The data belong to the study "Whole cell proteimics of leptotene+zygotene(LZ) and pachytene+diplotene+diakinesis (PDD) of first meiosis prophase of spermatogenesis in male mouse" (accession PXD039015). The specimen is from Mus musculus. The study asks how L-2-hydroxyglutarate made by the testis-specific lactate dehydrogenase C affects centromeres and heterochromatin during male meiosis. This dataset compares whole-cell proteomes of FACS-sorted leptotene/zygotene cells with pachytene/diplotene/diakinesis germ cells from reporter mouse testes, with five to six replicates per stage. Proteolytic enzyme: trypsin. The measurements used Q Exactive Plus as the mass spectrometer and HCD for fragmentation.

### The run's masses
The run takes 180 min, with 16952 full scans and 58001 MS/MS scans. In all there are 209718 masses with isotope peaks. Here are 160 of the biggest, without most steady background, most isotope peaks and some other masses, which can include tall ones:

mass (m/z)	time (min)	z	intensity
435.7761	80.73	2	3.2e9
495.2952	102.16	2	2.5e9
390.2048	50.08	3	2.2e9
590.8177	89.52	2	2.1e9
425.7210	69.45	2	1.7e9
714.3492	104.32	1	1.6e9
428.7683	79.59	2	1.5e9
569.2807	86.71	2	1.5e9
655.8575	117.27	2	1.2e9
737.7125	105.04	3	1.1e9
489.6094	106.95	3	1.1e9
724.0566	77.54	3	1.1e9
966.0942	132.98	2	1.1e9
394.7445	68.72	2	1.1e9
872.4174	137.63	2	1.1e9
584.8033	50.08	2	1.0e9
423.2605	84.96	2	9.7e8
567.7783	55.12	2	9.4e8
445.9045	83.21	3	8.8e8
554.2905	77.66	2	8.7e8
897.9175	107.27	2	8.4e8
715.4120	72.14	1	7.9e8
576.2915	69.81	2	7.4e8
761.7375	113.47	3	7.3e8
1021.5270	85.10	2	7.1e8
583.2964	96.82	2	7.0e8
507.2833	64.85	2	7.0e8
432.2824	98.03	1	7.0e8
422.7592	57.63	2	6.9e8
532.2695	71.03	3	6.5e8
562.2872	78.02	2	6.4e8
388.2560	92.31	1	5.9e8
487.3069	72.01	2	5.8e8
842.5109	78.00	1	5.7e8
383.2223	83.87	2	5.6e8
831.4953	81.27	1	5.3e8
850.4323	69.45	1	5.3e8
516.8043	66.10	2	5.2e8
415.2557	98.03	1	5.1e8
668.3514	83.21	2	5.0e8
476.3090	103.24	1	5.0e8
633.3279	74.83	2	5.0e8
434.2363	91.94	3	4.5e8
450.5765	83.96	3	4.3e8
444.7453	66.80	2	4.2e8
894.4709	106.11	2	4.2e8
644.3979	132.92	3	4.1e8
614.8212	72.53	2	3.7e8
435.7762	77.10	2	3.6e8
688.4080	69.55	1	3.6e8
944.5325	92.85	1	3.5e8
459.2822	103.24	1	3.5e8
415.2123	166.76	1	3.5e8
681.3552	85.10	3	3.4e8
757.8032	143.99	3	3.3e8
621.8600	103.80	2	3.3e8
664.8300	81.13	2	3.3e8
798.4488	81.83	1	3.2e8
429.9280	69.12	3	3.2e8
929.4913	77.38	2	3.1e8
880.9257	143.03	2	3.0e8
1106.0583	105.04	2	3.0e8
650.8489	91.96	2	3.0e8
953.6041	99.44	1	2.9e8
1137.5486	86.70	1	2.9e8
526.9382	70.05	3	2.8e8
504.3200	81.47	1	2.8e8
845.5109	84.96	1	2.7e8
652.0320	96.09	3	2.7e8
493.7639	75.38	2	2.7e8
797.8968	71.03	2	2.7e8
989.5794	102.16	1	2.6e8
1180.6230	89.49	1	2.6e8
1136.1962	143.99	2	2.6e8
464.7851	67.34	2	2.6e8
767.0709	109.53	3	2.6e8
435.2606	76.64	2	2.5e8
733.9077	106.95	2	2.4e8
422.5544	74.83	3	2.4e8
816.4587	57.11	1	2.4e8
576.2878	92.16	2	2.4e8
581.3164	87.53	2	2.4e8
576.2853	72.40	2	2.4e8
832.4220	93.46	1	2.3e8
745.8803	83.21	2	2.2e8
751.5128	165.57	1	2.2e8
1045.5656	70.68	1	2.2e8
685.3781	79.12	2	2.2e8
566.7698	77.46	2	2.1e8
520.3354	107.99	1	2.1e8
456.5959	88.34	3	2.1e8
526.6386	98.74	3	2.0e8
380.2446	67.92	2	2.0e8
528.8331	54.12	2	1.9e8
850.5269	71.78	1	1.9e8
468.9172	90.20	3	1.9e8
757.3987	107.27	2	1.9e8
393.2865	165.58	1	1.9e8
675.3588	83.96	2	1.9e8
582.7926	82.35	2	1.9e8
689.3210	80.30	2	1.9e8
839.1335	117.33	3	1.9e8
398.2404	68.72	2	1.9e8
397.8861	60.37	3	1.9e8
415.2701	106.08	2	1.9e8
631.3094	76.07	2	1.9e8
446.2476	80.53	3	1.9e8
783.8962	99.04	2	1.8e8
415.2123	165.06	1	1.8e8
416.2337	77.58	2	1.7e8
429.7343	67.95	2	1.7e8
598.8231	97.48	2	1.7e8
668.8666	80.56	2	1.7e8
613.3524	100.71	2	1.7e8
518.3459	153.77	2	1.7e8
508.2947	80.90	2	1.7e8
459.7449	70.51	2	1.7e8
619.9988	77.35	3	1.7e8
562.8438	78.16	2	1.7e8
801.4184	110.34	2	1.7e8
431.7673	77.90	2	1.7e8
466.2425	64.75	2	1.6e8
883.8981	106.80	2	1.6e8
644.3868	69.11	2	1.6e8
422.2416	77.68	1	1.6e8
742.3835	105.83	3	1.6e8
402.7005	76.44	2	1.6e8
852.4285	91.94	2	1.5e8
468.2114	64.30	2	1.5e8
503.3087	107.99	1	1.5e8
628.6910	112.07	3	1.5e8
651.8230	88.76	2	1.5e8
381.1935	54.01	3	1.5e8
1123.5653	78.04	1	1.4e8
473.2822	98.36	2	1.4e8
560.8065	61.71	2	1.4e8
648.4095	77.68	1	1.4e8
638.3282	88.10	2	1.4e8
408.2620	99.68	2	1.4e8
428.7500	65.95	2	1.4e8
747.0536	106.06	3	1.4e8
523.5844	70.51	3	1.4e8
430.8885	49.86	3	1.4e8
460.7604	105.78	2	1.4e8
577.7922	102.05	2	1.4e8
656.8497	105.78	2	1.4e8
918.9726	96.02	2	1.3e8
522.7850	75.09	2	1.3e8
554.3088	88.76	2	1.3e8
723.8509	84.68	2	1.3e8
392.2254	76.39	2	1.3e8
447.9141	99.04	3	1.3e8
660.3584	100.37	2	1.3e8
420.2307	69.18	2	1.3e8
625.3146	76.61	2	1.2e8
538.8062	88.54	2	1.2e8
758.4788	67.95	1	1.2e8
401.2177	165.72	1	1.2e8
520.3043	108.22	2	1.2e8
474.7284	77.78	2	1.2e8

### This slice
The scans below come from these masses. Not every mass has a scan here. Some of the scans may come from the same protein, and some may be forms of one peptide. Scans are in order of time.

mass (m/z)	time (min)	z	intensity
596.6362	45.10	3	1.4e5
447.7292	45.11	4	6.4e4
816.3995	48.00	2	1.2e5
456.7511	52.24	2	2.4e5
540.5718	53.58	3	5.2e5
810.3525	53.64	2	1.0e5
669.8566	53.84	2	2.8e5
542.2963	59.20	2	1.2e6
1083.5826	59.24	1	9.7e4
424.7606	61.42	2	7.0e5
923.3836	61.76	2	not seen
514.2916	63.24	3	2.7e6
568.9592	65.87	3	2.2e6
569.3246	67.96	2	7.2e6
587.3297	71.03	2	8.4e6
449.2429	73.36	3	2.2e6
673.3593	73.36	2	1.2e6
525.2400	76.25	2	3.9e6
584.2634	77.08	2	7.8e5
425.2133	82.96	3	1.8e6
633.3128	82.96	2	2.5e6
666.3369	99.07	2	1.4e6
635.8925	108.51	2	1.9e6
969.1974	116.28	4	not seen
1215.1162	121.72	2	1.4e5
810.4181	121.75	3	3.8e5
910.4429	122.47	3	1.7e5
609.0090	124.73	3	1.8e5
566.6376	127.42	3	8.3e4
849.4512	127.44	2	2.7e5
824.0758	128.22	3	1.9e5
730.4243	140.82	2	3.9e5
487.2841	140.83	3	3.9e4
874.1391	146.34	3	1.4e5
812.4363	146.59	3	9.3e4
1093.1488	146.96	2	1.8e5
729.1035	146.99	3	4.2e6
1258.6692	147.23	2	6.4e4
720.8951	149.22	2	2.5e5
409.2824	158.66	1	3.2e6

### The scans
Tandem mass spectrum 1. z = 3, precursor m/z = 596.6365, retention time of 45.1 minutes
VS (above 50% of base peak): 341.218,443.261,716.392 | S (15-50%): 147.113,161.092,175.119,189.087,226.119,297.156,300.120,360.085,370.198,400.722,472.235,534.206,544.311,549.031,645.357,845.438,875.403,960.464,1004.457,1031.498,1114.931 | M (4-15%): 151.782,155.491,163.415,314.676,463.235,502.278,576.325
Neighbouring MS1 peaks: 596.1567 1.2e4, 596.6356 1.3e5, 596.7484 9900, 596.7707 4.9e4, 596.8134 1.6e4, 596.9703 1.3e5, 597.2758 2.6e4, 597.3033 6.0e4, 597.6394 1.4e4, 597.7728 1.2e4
Assigned peaks: 147.113 y1, 443.261 y4, 544.311 y5, 645.357 y6, 716.392 y7, 845.438 y8, 960.464 y9, 1031.498 y10, 472.235 b8(2+), 370.198 b6-18(2+), 226.119 internal PQ, 297.156 internal PQA
Proposed peptide: RKQNETADEATTPQAK
Match confidence: 99%

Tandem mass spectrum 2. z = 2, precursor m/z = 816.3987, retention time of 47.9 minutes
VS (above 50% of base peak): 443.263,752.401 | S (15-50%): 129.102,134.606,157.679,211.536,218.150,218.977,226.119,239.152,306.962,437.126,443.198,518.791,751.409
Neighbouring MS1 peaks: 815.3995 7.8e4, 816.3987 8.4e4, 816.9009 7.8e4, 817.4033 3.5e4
Assigned peaks: 218.150 y2, 443.263 y4, 129.102 y1-18, 239.152 b2-18
Proposed peptide: KQNETADEATTPQAK
Match confidence: 60%

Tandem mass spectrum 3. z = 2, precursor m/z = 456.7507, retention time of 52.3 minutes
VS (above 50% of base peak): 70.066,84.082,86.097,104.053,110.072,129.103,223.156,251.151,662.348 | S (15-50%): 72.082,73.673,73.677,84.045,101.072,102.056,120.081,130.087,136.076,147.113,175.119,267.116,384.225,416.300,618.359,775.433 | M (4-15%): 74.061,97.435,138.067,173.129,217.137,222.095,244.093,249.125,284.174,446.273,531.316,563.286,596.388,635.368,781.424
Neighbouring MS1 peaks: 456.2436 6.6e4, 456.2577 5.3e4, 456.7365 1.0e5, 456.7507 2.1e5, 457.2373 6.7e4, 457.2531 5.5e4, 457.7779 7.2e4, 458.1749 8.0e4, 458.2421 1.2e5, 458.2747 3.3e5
Assigned peaks: 175.119 y1, 446.273 y4, 662.348 y6, 775.433 y7, 251.151 b2, 223.156 a2, 84.045 E-18 immonium, 86.097 L/I immonium, 102.056 E immonium, 110.072 H immonium
Proposed peptide: HLSEASIR
Match confidence: 98%

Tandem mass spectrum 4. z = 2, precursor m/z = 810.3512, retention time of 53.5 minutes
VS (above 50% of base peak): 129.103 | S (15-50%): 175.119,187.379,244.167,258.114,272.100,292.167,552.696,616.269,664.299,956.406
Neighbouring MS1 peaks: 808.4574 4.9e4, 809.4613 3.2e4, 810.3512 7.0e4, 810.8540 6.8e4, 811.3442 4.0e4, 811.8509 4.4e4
Assigned peaks: 175.119 y1, 616.269 y5, 956.406 y8, 292.167 b2, 664.299 b5
Proposed peptide: YKQEDPENPDNDR
Match confidence: 90%

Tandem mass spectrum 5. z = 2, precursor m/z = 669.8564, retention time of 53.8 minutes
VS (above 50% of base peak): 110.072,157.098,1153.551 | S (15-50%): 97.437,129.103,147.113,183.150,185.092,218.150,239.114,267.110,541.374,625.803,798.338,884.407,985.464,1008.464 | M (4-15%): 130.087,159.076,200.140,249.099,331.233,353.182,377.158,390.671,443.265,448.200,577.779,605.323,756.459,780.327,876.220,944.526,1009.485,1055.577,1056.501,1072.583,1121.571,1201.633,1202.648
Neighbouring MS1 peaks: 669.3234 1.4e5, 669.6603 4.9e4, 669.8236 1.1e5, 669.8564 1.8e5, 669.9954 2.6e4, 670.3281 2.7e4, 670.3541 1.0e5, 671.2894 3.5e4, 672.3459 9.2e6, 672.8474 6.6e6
Assigned peaks: 147.113 y1, 218.150 y2, 331.233 y3, 541.374 y5, 756.459 y7, 944.526 y9, 1072.583 y10, 1201.633 y11, 267.110 b2, 798.338 b7, 448.200 b8(2+), 1008.464 b9, 1121.571 b10, 129.103 y1-18, 130.087 y1-17, 200.140 y2-18, 1055.577 y10-17, 249.099 b2-18, 377.158 b3-18, 780.327 b7-18, 390.671 b7-18(2+), 239.114 a2, 110.072 H immonium
Proposed peptide: HEQTSSQPIIAK
Match confidence: 99%

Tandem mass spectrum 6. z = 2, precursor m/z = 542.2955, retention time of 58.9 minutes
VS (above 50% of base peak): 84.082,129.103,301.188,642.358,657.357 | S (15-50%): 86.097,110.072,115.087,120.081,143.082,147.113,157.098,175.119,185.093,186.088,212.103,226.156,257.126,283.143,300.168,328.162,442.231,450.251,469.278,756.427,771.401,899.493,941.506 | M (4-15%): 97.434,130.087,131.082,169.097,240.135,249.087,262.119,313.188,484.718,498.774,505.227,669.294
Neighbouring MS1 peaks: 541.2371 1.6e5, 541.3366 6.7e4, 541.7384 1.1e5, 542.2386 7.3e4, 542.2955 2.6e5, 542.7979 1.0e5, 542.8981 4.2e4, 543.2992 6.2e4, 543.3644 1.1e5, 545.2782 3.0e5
Assigned peaks: 147.113 y1, 301.188 y3, 469.278 y5, 657.357 y7, 756.427 y8, 941.506 y11, 143.082 b2, 257.126 b4, 328.162 b5, 129.103 y1-18, 130.087 y1-17, 115.087 a2, 300.168 a5, 186.088 internal AGG, 84.082 K-17 immonium
Proposed peptide: AAGGAVSTPAPGK
Match confidence: 99%

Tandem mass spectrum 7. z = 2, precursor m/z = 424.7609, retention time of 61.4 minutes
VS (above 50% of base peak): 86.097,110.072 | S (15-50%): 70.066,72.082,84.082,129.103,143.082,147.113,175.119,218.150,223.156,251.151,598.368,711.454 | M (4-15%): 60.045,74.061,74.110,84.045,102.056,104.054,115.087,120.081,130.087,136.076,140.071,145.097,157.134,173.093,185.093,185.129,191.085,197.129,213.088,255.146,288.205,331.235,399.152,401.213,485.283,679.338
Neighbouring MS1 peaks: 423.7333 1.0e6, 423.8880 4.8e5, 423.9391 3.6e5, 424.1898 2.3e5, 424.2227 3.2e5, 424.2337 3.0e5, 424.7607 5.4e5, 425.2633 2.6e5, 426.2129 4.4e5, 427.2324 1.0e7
Assigned peaks: 175.119 y1, 485.283 y4, 598.368 y5, 711.454 y6, 251.151 b2, 255.146 y2-17, 223.156 a2, 70.066 P immonium, 72.082 V immonium, 86.097 L/I immonium, 110.072 H immonium
Proposed peptide: HLLVNPR
Match confidence: 85%

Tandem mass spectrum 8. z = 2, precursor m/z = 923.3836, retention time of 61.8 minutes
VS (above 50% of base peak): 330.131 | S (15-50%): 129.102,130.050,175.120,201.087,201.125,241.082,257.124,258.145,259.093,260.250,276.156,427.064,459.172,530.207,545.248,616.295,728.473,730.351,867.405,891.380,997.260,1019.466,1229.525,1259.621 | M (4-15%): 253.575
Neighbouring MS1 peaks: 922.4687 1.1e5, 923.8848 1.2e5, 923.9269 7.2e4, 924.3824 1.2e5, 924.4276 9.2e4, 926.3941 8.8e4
Assigned peaks: 276.156 y2, 616.295 y6, 867.405 y8, 1229.525 y12, 130.050 b1, 259.093 b2, 330.131 b3, 459.172 b4, 530.207 b5, 129.102 y1-18, 258.145 y2-18, 241.082 b2-18, 891.380 precursor-64(2+), 201.087 internal EA
Proposed peptide: [Acetyl]-SEAEASSGM[Oxidation]AHNAGPDEK
Match confidence: 99%

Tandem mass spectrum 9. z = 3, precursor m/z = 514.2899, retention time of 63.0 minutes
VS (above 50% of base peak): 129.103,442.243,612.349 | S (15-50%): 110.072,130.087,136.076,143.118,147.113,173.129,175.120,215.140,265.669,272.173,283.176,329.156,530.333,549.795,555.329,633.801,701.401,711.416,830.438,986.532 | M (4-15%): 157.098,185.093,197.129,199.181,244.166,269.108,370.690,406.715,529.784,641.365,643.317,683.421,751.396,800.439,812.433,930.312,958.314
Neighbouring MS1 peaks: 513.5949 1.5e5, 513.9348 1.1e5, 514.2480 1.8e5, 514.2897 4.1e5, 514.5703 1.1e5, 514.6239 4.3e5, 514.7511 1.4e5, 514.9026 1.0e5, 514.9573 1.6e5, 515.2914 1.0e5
Assigned peaks: 147.113 y1, 530.333 y5, 265.669 y5(2+), 701.401 y7, 830.438 y8, 986.532 y10, 329.156 b3, 442.243 b4, 555.329 b5, 612.349 b6, 711.416 b7, 129.103 y1-18, 130.087 y1-17, 812.433 y8-18, 406.715 y8-18(2+), 683.421 a7, 157.098 internal GV, 283.176 internal PGK
Proposed peptide: RGDIIGVEGNPGKTK
Match confidence: 99%

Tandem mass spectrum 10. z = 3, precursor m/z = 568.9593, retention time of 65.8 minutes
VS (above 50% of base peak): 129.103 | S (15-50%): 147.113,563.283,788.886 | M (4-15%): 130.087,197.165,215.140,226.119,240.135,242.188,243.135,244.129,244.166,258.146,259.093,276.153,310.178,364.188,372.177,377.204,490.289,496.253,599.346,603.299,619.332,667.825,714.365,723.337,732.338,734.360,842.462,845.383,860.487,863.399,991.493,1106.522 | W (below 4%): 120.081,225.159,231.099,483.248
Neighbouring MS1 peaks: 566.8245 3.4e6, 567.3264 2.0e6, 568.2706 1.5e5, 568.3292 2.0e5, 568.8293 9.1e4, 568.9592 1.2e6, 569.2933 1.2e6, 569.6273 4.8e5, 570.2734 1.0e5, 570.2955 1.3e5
Assigned peaks: 147.113 y1, 276.153 y2, 377.204 y3, 490.289 y4, 619.332 y5, 734.360 y6, 863.399 y7, 991.493 y8, 496.253 y8(2+), 1106.522 y9, 603.299 y10(2+), 667.825 y11(2+), 732.338 y12(2+), 788.886 y13(2+), 242.188 b2, 599.346 b5, 714.365 b6, 842.462 b7, 129.103 y1-18, 130.087 y1-17, 258.146 y2-18, 845.383 y7-18, 723.337 y12-18(2+), 225.159 b2-17, 483.248 b4-17, 563.283 precursor-17(3+), 215.140 internal IT, 231.099 internal TE, 243.135 internal IE, 244.129 internal DK, 259.093 internal EE, 372.177 internal IEE
Proposed peptide: KIEEVDKEDEITEK
Match confidence: 99%

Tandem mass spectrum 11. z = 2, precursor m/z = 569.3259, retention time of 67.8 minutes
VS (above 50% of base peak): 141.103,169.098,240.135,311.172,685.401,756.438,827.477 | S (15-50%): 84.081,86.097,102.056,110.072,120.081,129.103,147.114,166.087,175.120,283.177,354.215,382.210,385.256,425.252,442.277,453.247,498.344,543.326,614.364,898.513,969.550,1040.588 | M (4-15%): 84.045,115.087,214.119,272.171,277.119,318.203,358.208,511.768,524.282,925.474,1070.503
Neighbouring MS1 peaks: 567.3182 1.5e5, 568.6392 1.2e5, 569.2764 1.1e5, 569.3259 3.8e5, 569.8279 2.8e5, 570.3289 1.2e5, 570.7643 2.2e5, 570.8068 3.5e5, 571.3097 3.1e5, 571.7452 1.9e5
Assigned peaks: none made
Proposed peptide: no confident match

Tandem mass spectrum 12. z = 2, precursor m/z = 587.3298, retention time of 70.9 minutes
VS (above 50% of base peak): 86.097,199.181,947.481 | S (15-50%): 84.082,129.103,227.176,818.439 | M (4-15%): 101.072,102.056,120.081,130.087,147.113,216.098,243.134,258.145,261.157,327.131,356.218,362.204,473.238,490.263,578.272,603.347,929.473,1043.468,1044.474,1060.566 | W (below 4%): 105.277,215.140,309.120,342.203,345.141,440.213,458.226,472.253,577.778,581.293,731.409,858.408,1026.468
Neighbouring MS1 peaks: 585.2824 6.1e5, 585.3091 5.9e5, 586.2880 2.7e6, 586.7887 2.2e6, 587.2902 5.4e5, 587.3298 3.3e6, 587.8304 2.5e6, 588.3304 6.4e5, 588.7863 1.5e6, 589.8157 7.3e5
Assigned peaks: 147.113 y1, 261.157 y2, 362.204 y3, 490.263 y4, 603.347 y5, 731.409 y6, 818.439 y7, 947.481 y8, 1060.566 y9, 227.176 b2, 356.218 b3, 129.103 y1-18, 130.087 y1-17, 472.253 y4-18, 473.238 y4-17, 929.473 y8-18, 199.181 a2, 215.140 internal IE-28, 216.098 internal SQ, 243.134 internal IE, 327.131 internal ESQ-18, 345.141 internal ESQ, 458.226 internal IESQ, 84.082 K-17 immonium, 86.097 L/I immonium, 101.072 Q immonium, 102.056 E immonium
Proposed peptide: LIESQIQTNK
Match confidence: 55%
Other contenders: LLESQLQSQK (45%)
The fragments do not clearly separate these candidates.

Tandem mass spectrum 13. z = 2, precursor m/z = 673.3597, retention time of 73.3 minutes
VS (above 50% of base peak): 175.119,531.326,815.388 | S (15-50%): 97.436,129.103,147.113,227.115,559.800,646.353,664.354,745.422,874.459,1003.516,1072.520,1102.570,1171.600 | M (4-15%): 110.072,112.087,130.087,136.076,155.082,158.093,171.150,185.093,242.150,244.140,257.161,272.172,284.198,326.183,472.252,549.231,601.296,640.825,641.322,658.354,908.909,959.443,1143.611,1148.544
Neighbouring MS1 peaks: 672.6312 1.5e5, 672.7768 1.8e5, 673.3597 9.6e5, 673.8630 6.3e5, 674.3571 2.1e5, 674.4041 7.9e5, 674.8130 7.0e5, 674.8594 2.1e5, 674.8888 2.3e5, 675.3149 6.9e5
Assigned peaks: 175.119 y1, 531.326 y5, 646.353 y6, 745.422 y7, 874.459 y8, 1003.516 y9, 1102.570 y10, 244.140 b2, 472.252 b4, 601.296 b5, 815.388 b7, 959.443 b9, 1072.520 b10, 1171.600 b11, 158.093 y1-17, 257.161 y2-17, 227.115 b2-17, 326.183 b3-17, 664.354 precursor-18(2+), 112.087 R-17 immonium
Proposed peptide: SRVEEVDGSLVR
Match confidence: 99%

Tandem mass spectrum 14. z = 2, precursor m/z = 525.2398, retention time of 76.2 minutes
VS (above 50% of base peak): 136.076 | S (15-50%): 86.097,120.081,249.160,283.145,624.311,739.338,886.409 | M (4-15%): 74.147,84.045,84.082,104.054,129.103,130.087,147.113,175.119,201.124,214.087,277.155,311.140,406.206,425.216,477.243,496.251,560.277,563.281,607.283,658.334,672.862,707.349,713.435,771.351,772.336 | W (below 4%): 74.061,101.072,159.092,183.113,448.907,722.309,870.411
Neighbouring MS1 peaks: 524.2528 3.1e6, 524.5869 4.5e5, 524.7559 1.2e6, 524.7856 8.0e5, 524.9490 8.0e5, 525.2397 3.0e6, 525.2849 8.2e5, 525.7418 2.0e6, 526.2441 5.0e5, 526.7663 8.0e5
Assigned peaks: 175.119 y1, 425.216 y3, 496.251 y4, 624.311 y5, 739.338 y6, 886.409 y7, 311.140 b2, 607.283 y5-17, 722.309 y6-17, 283.145 a2, 84.045 Q-17 immonium, 101.072 Q immonium, 120.081 F immonium, 136.076 Y immonium
Proposed peptide: YFDQASYR
Match confidence: 99%

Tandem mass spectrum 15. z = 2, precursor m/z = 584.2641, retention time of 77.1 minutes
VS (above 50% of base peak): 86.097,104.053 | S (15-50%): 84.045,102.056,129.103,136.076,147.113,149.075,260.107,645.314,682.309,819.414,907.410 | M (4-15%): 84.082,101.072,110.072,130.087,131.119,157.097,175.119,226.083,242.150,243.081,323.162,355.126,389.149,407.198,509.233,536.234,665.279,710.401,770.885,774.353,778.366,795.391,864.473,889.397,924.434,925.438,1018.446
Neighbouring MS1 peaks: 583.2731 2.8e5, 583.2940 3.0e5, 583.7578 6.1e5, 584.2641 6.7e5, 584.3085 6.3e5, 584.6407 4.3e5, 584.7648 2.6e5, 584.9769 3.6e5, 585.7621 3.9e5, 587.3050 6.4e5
Assigned peaks: 147.113 y1, 682.309 y6, 795.391 y7, 924.434 y8, 129.103 y1-18, 130.087 y1-17, 665.279 y6-17, 778.366 y7-17, 907.410 y8-17, 226.083 b2-18, 355.126 b3-18, 102.056 a1, 84.045 E-18 immonium, 84.082 K-17 immonium, 86.097 L/I immonium, 104.053 M immonium, 925.438 y8 isotope
Proposed peptide: ENELSEMTSK
Match confidence: 90%
Other contenders: MQEIEEMEK at M+1 (5%)
The fragments do not clearly separate these candidates.

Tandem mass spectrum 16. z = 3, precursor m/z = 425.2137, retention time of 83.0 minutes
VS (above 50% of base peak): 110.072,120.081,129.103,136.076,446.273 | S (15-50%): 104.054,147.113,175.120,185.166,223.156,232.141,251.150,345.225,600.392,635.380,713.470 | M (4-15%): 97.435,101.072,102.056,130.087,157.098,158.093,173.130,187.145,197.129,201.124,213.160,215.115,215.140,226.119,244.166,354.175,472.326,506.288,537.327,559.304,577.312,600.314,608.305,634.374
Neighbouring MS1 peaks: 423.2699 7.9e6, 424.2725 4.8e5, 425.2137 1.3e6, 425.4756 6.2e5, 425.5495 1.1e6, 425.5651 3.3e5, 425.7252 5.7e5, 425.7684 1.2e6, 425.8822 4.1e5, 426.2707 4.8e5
Assigned peaks: 175.120 y1, 232.141 y2, 345.225 y3, 446.273 y4, 577.312 y5, 158.093 y1-17, 215.115 y2-17, 559.304 y5-18, 102.056 E immonium, 104.054 M immonium, 120.081 F immonium, 136.076 Y immonium
Proposed peptide: FKEEYMTLGR
Match confidence: 99%

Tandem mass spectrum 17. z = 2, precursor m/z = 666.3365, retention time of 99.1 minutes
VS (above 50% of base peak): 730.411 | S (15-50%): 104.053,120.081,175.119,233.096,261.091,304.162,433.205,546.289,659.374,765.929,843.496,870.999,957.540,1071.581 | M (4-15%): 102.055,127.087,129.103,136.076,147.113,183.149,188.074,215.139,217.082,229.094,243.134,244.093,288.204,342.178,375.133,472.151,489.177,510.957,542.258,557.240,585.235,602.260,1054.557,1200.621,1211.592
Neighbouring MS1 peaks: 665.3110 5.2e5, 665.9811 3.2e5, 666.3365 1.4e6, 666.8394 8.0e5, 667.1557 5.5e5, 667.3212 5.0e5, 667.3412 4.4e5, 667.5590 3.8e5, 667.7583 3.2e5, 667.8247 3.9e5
Assigned peaks: 175.119 y1, 304.162 y2, 433.205 y3, 546.289 y4, 659.374 y5, 730.411 y6, 843.496 y7, 957.540 y8, 1071.581 y9, 1200.621 y10, 261.091 b2, 375.133 b3, 489.177 b4, 602.260 b5, 1054.557 y9-17, 472.151 b4-17, 585.235 b5-17, 233.096 a2, 215.139 internal LE-28, 229.094 internal NN, 243.134 internal LE, 244.093 internal EN, 342.178 internal NNL, 102.055 E immonium, 104.053 M immonium
Proposed peptide: MENNLALLEER
Match confidence: 99%

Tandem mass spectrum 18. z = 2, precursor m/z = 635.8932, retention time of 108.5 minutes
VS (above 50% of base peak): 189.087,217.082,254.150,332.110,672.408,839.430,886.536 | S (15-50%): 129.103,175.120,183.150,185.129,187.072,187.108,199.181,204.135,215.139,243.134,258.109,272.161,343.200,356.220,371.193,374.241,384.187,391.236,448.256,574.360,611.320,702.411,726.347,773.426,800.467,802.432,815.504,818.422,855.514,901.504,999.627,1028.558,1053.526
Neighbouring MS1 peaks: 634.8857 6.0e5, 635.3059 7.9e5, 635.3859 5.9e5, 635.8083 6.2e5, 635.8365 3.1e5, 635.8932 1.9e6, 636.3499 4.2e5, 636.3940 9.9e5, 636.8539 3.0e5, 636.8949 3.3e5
Assigned peaks: 204.135 y2, 374.241 y4, 574.360 y6, 702.411 y7, 815.504 y8, 886.536 y9, 999.627 y10, 272.161 b3, 129.103 y1-18, 187.108 y2-17, 343.200 y7-17(2+), 254.150 b3-18
Proposed peptide: GTLIAIQTVGLGK
Match confidence: 99%

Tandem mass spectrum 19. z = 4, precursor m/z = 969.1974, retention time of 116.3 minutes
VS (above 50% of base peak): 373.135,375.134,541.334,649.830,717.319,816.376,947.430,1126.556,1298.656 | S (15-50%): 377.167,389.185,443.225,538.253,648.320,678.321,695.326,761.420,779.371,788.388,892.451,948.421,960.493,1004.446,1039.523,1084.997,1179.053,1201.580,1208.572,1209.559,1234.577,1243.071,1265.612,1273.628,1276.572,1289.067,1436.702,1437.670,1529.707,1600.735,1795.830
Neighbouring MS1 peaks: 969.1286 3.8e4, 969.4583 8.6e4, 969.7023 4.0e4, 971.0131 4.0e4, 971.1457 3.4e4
Assigned peaks: 377.167 y3, 648.320 y6, 1201.580 y11, 1298.656 y12, 649.830 y12(2+), 1795.830 y17, 1084.997 y20(2+), 1179.053 y22(2+), 1243.071 y23(2+), 1529.707 y29(2+), 717.319 b6, 816.376 b7, 947.430 b8, 1004.446 b9, 1276.572 b12, 695.326 b13(2+), 788.388 a7, 389.185 internal VMGT, 443.225 internal NLQS, 538.253 internal PPDLD
Proposed peptide: SREESQVMGTGNLQSTMLEGHGMN[Deamidated]PPDLDLSAIDDK
Match confidence: 70%

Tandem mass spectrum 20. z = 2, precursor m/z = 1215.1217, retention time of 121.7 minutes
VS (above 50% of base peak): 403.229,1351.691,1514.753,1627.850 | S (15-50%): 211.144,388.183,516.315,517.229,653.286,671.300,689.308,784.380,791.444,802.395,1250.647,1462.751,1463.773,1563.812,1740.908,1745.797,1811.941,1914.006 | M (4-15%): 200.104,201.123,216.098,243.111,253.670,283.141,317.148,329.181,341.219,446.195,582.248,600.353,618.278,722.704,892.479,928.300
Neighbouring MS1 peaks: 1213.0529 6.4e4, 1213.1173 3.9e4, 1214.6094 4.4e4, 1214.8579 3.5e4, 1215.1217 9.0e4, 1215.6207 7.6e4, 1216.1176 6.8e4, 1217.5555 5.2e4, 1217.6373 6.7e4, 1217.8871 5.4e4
Assigned peaks: 403.229 y4, 516.315 y5, 791.444 y7, 892.479 y8, 1250.647 y11, 1351.691 y12, 1514.753 y13, 1627.850 y14, 1740.908 y15, 1811.941 y16, 317.148 b3, 388.183 b4, 517.229 b5, 618.278 b6, 689.308 b7, 802.395 b8, 201.123 y2-17, 329.181 y3-17, 671.300 b7-18, 784.380 b8-18, 200.104 internal QA, 216.098 internal SQ
Proposed peptide: TSQAETAIIYTTQETFQIGQAK
Match confidence: 99%

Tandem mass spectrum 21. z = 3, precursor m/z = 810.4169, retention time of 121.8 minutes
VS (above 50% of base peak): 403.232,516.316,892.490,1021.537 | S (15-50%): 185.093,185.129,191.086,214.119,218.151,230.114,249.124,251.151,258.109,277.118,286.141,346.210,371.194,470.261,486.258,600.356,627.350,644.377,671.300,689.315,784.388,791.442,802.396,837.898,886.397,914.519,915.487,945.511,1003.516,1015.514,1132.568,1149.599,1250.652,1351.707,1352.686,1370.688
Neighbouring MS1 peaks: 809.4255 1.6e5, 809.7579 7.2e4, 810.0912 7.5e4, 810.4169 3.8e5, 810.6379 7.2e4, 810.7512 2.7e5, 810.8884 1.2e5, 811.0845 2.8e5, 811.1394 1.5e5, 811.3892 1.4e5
Same neutral mass as scan 20, in a different charge state and at about the same time. The peaks in common include that scan's b7, b8, y4, y5, y7, y8, y11 and y12.
Assigned peaks: 218.151 y2, 346.210 y3, 403.232 y4, 516.316 y5, 644.377 y6, 791.442 y7, 892.490 y8, 1021.537 y9, 1149.599 y10, 1250.652 y11, 1351.707 y12, 689.315 b7, 802.396 b8, 915.487 b9, 627.350 y6-17, 1003.516 y9-18, 1132.568 y10-17, 671.300 b7-18, 784.388 b8-18, 185.129 internal AI, 230.114 internal TQ, 249.124 internal TF, 258.109 internal QE
Proposed peptide: TSQAETAIIYTTQETFQIGQAK
Match confidence: 99%

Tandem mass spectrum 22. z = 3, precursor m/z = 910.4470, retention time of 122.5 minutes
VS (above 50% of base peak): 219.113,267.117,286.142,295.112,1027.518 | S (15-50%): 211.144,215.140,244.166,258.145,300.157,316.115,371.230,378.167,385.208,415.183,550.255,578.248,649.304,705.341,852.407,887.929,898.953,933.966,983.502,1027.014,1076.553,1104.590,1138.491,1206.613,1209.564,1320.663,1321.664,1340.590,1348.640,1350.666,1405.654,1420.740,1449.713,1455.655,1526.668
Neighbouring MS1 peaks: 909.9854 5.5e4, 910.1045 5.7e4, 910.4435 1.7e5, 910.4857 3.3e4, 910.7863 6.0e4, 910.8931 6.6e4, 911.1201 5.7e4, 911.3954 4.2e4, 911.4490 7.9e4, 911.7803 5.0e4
Assigned peaks: 1350.666 y12, 1449.713 y13, 933.966 y17(2+), 983.502 y18(2+), 1027.014 y19(2+), 1076.553 y20(2+), 300.157 b3, 415.183 b4, 578.248 b5, 258.145 y2-17, 550.255 a5, 316.115 internal AED, 378.167 internal DYV, 385.208 internal GVDL, 1027.518 y19(2+) isotope
Proposed peptide: VAEDYVSVAAFQVMTEDKGVDLSQK
Match confidence: 90%

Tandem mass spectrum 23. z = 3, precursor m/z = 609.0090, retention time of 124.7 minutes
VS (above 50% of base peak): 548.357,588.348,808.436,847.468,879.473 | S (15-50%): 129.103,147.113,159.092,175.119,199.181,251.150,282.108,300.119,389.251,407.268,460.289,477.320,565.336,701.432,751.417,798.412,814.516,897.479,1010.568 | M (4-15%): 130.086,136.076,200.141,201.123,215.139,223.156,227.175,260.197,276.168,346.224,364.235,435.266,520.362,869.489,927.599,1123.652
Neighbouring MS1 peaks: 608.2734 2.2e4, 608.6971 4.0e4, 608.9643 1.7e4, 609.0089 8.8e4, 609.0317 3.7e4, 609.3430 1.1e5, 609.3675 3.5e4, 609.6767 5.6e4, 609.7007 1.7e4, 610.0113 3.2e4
Assigned peaks: 147.113 y1, 260.197 y2, 407.268 y3, 565.336 y5, 751.417 y6, 808.436 y7, 879.473 y8, 251.150 b2, 364.235 b3, 477.320 b4, 548.357 b5, 847.468 b8, 129.103 y1-18, 130.086 y1-17, 346.224 b3-18, 223.156 a2, 520.362 a5, 199.181 internal LL-28, 227.175 internal LL, 282.108 internal PSD-18, 300.119 internal PSD, 159.092 W immonium
Proposed peptide: HLLLAPSDVAGWGTFIK
Match confidence: 99%
Looks chimeric with: EIIRNDGVLLLQALTR, charge 3, m/z 608.70; its peaks: 175.119 y1, 276.168 y2, 389.251 y3, 460.289 y4, 588.348 y5, 701.432 y6, 798.412 b7, 814.516 y7, 897.479 b8, 927.599 y8, 1010.568 b9, 1123.652 b10

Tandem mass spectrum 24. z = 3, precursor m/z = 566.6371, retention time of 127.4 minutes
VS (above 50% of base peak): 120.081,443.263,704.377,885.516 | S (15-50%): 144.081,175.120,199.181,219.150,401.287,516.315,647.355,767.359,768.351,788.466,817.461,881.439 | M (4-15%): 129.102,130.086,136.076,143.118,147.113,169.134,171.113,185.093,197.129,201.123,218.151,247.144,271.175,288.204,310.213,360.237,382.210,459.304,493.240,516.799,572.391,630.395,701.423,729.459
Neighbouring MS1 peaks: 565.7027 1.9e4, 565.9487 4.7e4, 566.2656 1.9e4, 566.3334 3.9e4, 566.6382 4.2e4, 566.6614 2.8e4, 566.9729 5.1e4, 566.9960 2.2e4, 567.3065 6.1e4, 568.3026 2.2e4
Assigned peaks: 175.120 y1, 288.204 y2, 401.287 y3, 516.315 y4, 647.355 y5, 704.377 y6, 817.461 y7, 768.351 b8, 881.439 b9, 271.175 y2-17, 493.240 b5-18, 382.210 internal PVGQ
Proposed peptide: EPVGQGEALLGMDLLR
Match confidence: 99%

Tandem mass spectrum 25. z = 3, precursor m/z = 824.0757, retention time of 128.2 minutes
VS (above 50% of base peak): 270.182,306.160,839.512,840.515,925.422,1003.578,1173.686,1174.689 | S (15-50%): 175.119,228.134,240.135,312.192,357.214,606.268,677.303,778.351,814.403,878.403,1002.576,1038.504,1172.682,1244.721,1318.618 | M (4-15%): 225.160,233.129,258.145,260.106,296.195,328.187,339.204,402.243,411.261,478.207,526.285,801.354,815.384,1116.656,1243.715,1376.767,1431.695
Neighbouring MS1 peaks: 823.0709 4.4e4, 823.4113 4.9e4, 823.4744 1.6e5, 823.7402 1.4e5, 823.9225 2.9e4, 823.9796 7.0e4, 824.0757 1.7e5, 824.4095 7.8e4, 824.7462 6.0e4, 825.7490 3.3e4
Assigned peaks: none made
Proposed peptide: unidentified

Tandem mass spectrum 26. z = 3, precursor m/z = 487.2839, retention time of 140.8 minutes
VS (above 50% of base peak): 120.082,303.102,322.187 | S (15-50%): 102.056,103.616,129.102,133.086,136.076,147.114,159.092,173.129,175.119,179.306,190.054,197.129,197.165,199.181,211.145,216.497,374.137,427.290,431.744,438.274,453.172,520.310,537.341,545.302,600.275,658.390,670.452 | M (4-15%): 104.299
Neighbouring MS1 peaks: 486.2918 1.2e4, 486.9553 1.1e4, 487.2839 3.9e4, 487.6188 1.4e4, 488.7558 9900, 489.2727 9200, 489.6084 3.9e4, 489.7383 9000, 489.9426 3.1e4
Assigned peaks: 175.119 y1, 322.187 y2, 600.275 y4, 438.274 b4, 537.341 b5, 520.310 b5-17, 120.082 F immonium, 136.076 Y immonium
Proposed peptide: NPLLVPLLYDFR
Match confidence: 90%

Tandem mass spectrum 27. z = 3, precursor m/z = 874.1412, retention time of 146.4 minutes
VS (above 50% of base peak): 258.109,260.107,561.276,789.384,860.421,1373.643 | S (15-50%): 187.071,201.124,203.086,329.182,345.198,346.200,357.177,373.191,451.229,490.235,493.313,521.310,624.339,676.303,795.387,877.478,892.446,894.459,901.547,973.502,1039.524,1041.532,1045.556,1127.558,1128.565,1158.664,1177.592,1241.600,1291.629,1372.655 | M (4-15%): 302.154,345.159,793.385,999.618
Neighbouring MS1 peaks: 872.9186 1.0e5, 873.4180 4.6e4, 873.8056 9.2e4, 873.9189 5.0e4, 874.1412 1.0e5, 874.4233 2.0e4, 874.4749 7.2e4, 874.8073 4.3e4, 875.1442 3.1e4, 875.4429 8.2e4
Assigned peaks: 490.235 y4, 561.276 y5, 676.303 y6, 789.384 y7, 860.421 y8, 973.502 y9, 1177.592 y11, 1291.629 y12, 187.071 b2, 258.109 b3, 357.177 b4, 624.339 b7, 877.478 b10, 1045.556 b12, 1158.664 b13, 329.182 a4, 521.310 internal PLGPGV
Proposed peptide: GEAVPLGPGVPALVANGFLALDASNNR at M+1
Match confidence: 98%

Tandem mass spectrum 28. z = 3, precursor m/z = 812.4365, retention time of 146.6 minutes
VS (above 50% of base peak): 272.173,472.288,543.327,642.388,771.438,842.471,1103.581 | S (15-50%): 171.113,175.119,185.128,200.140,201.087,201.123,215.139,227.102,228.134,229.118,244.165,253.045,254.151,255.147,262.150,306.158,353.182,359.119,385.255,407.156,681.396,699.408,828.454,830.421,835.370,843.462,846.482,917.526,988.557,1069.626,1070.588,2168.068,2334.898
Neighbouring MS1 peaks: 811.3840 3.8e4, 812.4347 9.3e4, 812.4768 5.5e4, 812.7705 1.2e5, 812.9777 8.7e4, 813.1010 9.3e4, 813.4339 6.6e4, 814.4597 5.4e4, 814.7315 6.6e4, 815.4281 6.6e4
Assigned peaks: 175.119 y1, 272.173 y2, 385.255 y3, 472.288 y4, 543.327 y5, 642.388 y6, 771.438 y7, 842.471 y8, 1070.588 y10, 185.128 b2, 699.408 b7, 255.147 y2-17, 228.134 y4-17(2+), 254.151 b3-18, 681.396 b7-18, 244.165 a3, 171.113 internal VA, 201.087 internal AE, 201.123 internal LS, 215.139 internal IT, 229.118 internal DL, 359.119 internal NED, 407.156 internal YNE
Proposed peptide: ALSITNVLFYNEDLAEVASLPR
Match confidence: 99%

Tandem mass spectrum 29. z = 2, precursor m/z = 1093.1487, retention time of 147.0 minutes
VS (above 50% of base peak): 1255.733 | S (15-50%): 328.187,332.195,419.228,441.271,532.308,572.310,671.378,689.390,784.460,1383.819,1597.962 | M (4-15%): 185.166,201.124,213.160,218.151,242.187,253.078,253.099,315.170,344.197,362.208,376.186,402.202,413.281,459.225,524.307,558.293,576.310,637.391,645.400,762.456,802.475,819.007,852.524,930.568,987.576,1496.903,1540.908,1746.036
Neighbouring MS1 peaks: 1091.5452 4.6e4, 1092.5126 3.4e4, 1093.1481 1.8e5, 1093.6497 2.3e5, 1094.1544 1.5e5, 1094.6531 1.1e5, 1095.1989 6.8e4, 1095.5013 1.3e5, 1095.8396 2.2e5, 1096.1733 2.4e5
Assigned peaks: 218.151 y2, 332.195 y3, 419.228 y4, 532.308 y5, 645.400 y6, 1383.819 y13, 1496.903 y14, 1597.962 y15, 213.160 b2, 328.187 b3, 441.271 b4, 689.390 b6, 802.475 b7, 930.568 b8, 1255.733 b11, 1540.908 b14, 201.124 y2-17, 315.170 y3-17, 402.202 y4-17, 671.378 b6-18, 784.460 b7-18, 185.166 a2, 242.187 internal IK, 344.197 internal LFT-18, 362.208 internal LFT, 376.186 internal DLF
Proposed peptide: VIDLFTIKPLDIATIISNAK
Match confidence: 99%

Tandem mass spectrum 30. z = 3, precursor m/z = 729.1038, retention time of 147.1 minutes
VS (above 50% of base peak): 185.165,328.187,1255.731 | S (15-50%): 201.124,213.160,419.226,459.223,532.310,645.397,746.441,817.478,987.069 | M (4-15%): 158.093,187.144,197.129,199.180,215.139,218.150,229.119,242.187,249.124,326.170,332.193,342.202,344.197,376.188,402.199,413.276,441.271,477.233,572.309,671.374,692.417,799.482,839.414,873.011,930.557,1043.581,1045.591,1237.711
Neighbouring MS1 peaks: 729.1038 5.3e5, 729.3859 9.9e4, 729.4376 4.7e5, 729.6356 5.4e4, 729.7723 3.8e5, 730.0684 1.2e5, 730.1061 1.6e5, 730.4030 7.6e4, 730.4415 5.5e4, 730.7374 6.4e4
Same neutral mass as scan 29, at another charge and at about the same time. Recurring here: that scan's b3, b4, b11, y2, y3, y4, y5 and y6.
Assigned peaks: 218.150 y2, 332.193 y3, 419.226 y4, 532.310 y5, 645.397 y6, 746.441 y7, 817.478 y8, 1045.591 y10, 692.417 y13(2+), 799.482 y15(2+), 873.011 y16(2+), 987.069 y18(2+), 213.160 b2, 328.187 b3, 441.271 b4, 1255.731 b11, 201.124 y2-17, 402.199 y4-17, 671.374 b6-18, 1237.711 b11-18, 185.165 a2, 413.276 a4, 187.144 internal TI-28, 197.129 internal TI-18, 215.139 internal TI, 229.119 internal ID, 242.187 internal IK, 249.124 internal FT, 326.170 internal PLD, 342.202 internal IDL, 376.188 internal DLF, 477.233 internal DLFT
Proposed peptide: VIDLFTIKPLDIATIISNAK
Match confidence: 99%

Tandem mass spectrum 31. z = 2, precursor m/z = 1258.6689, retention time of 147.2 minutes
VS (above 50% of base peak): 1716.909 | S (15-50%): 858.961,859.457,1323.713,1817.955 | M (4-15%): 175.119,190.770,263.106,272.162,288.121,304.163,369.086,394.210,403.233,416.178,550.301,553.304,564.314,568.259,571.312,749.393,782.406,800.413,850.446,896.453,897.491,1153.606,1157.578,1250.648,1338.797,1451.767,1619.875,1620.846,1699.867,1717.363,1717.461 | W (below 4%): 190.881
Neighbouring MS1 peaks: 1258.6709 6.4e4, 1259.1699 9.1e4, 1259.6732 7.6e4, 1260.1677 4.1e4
Assigned peaks: 175.119 y1, 304.163 y2, 403.233 y3, 550.301 y4, 749.393 y6, 896.453 y7, 1153.606 y10, 1323.713 y12, 1451.767 y13, 1619.875 y15, 1716.909 y16, 858.961 y16(2+), 1817.955 y17, 571.312 b6, 800.413 b8, 1250.648 b13, 1620.846 b17, 1699.867 y16-17, 850.446 y16-17(2+), 553.304 b6-18, 782.406 b8-18, 272.162 internal LTG, 288.121 internal TGE, 394.210 internal PPAQ, 416.178 internal TGEQ, 564.314 internal PPAQGL, 859.457 y16(2+) isotope
Proposed peptide: GLLTGEQTPPAQGLGSLFQAFVER
Match confidence: 99%

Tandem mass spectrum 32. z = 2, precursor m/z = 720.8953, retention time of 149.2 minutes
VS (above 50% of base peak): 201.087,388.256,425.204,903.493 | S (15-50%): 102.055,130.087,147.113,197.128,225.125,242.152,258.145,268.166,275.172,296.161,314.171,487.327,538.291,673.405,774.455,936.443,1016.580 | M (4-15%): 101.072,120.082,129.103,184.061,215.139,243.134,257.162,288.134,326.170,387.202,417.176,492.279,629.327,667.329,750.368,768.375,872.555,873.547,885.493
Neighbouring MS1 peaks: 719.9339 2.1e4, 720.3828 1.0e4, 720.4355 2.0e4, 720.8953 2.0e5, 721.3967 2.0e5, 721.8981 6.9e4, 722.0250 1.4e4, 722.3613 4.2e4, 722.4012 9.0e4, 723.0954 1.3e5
Assigned peaks: 147.113 y1, 275.172 y2, 388.256 y3, 487.327 y4, 673.405 y5, 774.455 y6, 903.493 y7, 1016.580 y8, 225.125 b2, 296.161 b3, 425.204 b4, 538.291 b5, 667.329 b6, 768.375 b7, 129.103 y1-18, 130.087 y1-17, 257.162 y2-18, 258.145 y2-17, 885.493 y7-18, 750.368 b7-18, 936.443 b8-18, 197.128 a2, 268.166 a3, 201.087 internal AE, 215.139 internal EL-28, 242.152 internal LQ, 243.134 internal EL, 288.134 internal TW, 314.171 internal LAE, 387.202 internal TWV, 417.176 internal ETW, 101.072 Q immonium, 102.055 E immonium
Proposed peptide: [Gln->pyro-Glu]-QLAELETWVLQK
Match confidence: 99%

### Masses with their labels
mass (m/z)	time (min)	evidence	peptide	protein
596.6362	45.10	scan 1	RKQNETADEATTPQAK	Nolc1
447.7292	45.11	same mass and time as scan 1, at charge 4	RKQNETADEATTPQAK	Nolc1
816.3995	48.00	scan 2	KQNETADEATTPQAK (uncertain)	Nolc1, if the peptide is right
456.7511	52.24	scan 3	HLSEASIR	Akap17a
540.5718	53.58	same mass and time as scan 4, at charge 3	YKQEDPENPDNDR	Tktl1
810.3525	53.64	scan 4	YKQEDPENPDNDR	Tktl1
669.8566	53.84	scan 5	HEQTSSQPIIAK	Map3k4
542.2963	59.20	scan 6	AAGGAVSTPAPGK	Nolc1
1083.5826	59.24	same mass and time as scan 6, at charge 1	AAGGAVSTPAPGK	Nolc1
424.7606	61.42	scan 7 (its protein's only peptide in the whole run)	HLLVNPR	Actr10 (rests on one peptide)
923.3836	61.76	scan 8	[Acetyl]-SEAEASSGM[Oxidation]AHNAGPDEK	Tktl1
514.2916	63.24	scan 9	RGDIIGVEGNPGKTK	Kars1
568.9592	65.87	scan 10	KIEEVDKEDEITEK	Nop58
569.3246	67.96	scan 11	unknown	-
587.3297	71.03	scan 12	LIESQIQTNK (uncertain)	Tktl1, if the peptide is right
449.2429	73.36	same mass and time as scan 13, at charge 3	SRVEEVDGSLVR	Setdb1
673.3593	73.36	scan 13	SRVEEVDGSLVR	Setdb1
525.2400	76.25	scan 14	YFDQASYR	Tktl1
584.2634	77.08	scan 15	ENELSEMTSK	Setdb1
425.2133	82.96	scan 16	FKEEYMTLGR	Haus8
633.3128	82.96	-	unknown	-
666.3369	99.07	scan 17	MENNLALLEER	Haus8
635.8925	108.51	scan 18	GTLIAIQTVGLGK	Setdb1
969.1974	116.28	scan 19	SREESQVMGTGNLQSTMLEGHGMN[Deamidated]PPDLDLSAIDDK (uncertain)	Haus8, if the peptide is right
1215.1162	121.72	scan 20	TSQAETAIIYTTQETFQIGQAK	Tktl1
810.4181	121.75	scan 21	TSQAETAIIYTTQETFQIGQAK	Tktl1
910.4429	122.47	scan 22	VAEDYVSVAAFQVMTEDKGVDLSQK	Rab24
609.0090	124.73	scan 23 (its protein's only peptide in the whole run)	HLLLAPSDVAGWGTFIK	Ezh1 (rests on one peptide)
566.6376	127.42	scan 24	EPVGQGEALLGMDLLR	Scrn2
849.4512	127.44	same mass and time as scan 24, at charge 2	EPVGQGEALLGMDLLR	Scrn2
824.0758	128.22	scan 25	unknown	-
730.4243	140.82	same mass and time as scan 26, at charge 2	NPLLVPLLYDFR	Setdb1
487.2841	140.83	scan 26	NPLLVPLLYDFR	Setdb1
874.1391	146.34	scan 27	GEAVPLGPGVPALVANGFLALDASNNR at M+1	Kiaa2013
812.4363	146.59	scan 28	ALSITNVLFYNEDLAEVASLPR	Zyg11b
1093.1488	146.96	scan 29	VIDLFTIKPLDIATIISNAK	Tktl1
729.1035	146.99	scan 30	VIDLFTIKPLDIATIISNAK	Tktl1
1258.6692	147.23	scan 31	GLLTGEQTPPAQGLGSLFQAFVER	Scrn2
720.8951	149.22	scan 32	[Gln->pyro-Glu]-QLAELETWVLQK	Setdb1
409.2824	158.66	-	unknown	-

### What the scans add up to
- Scans 1 and 6: 2 peptides of Nucleolar and coiled-body phosphoprotein 1 (Nolc1, E9Q5C9). These scans cover residues 497-509 and 589-604 of its 702 residues. Scan 2 may belong here too.
- Scans 4, 8, 14, 20, 21, 29 and 30: 5 peptides of Transketolase-like protein 1 (Tktl1, Q99MX0). These scans cover residues 2-19, 66-78, 111-118, 445-466 and 504-523 of its 595 residues. Scan 12 may belong here too.
- Scans 13, 15, 18, 26 and 32: 5 peptides of Histone-lysine N-methyltransferase SETDB1 (Setdb1, O88974). These scans cover residues 60-71, 216-228, 365-376, 615-626 and 953-962 of its 1307 residues.
- Scans 16 and 17: 2 peptides of HAUS augmin-like complex subunit 8 (Haus8, Q99L00). These scans cover residues 163-173 and 229-238 of its 373 residues. Scan 19 may belong here too.
- Scans 24 and 31: 2 peptides of Secernin-2 (Scrn2, Q8VCA8). These scans cover residues 104-119 and 396-419 of its 425 residues.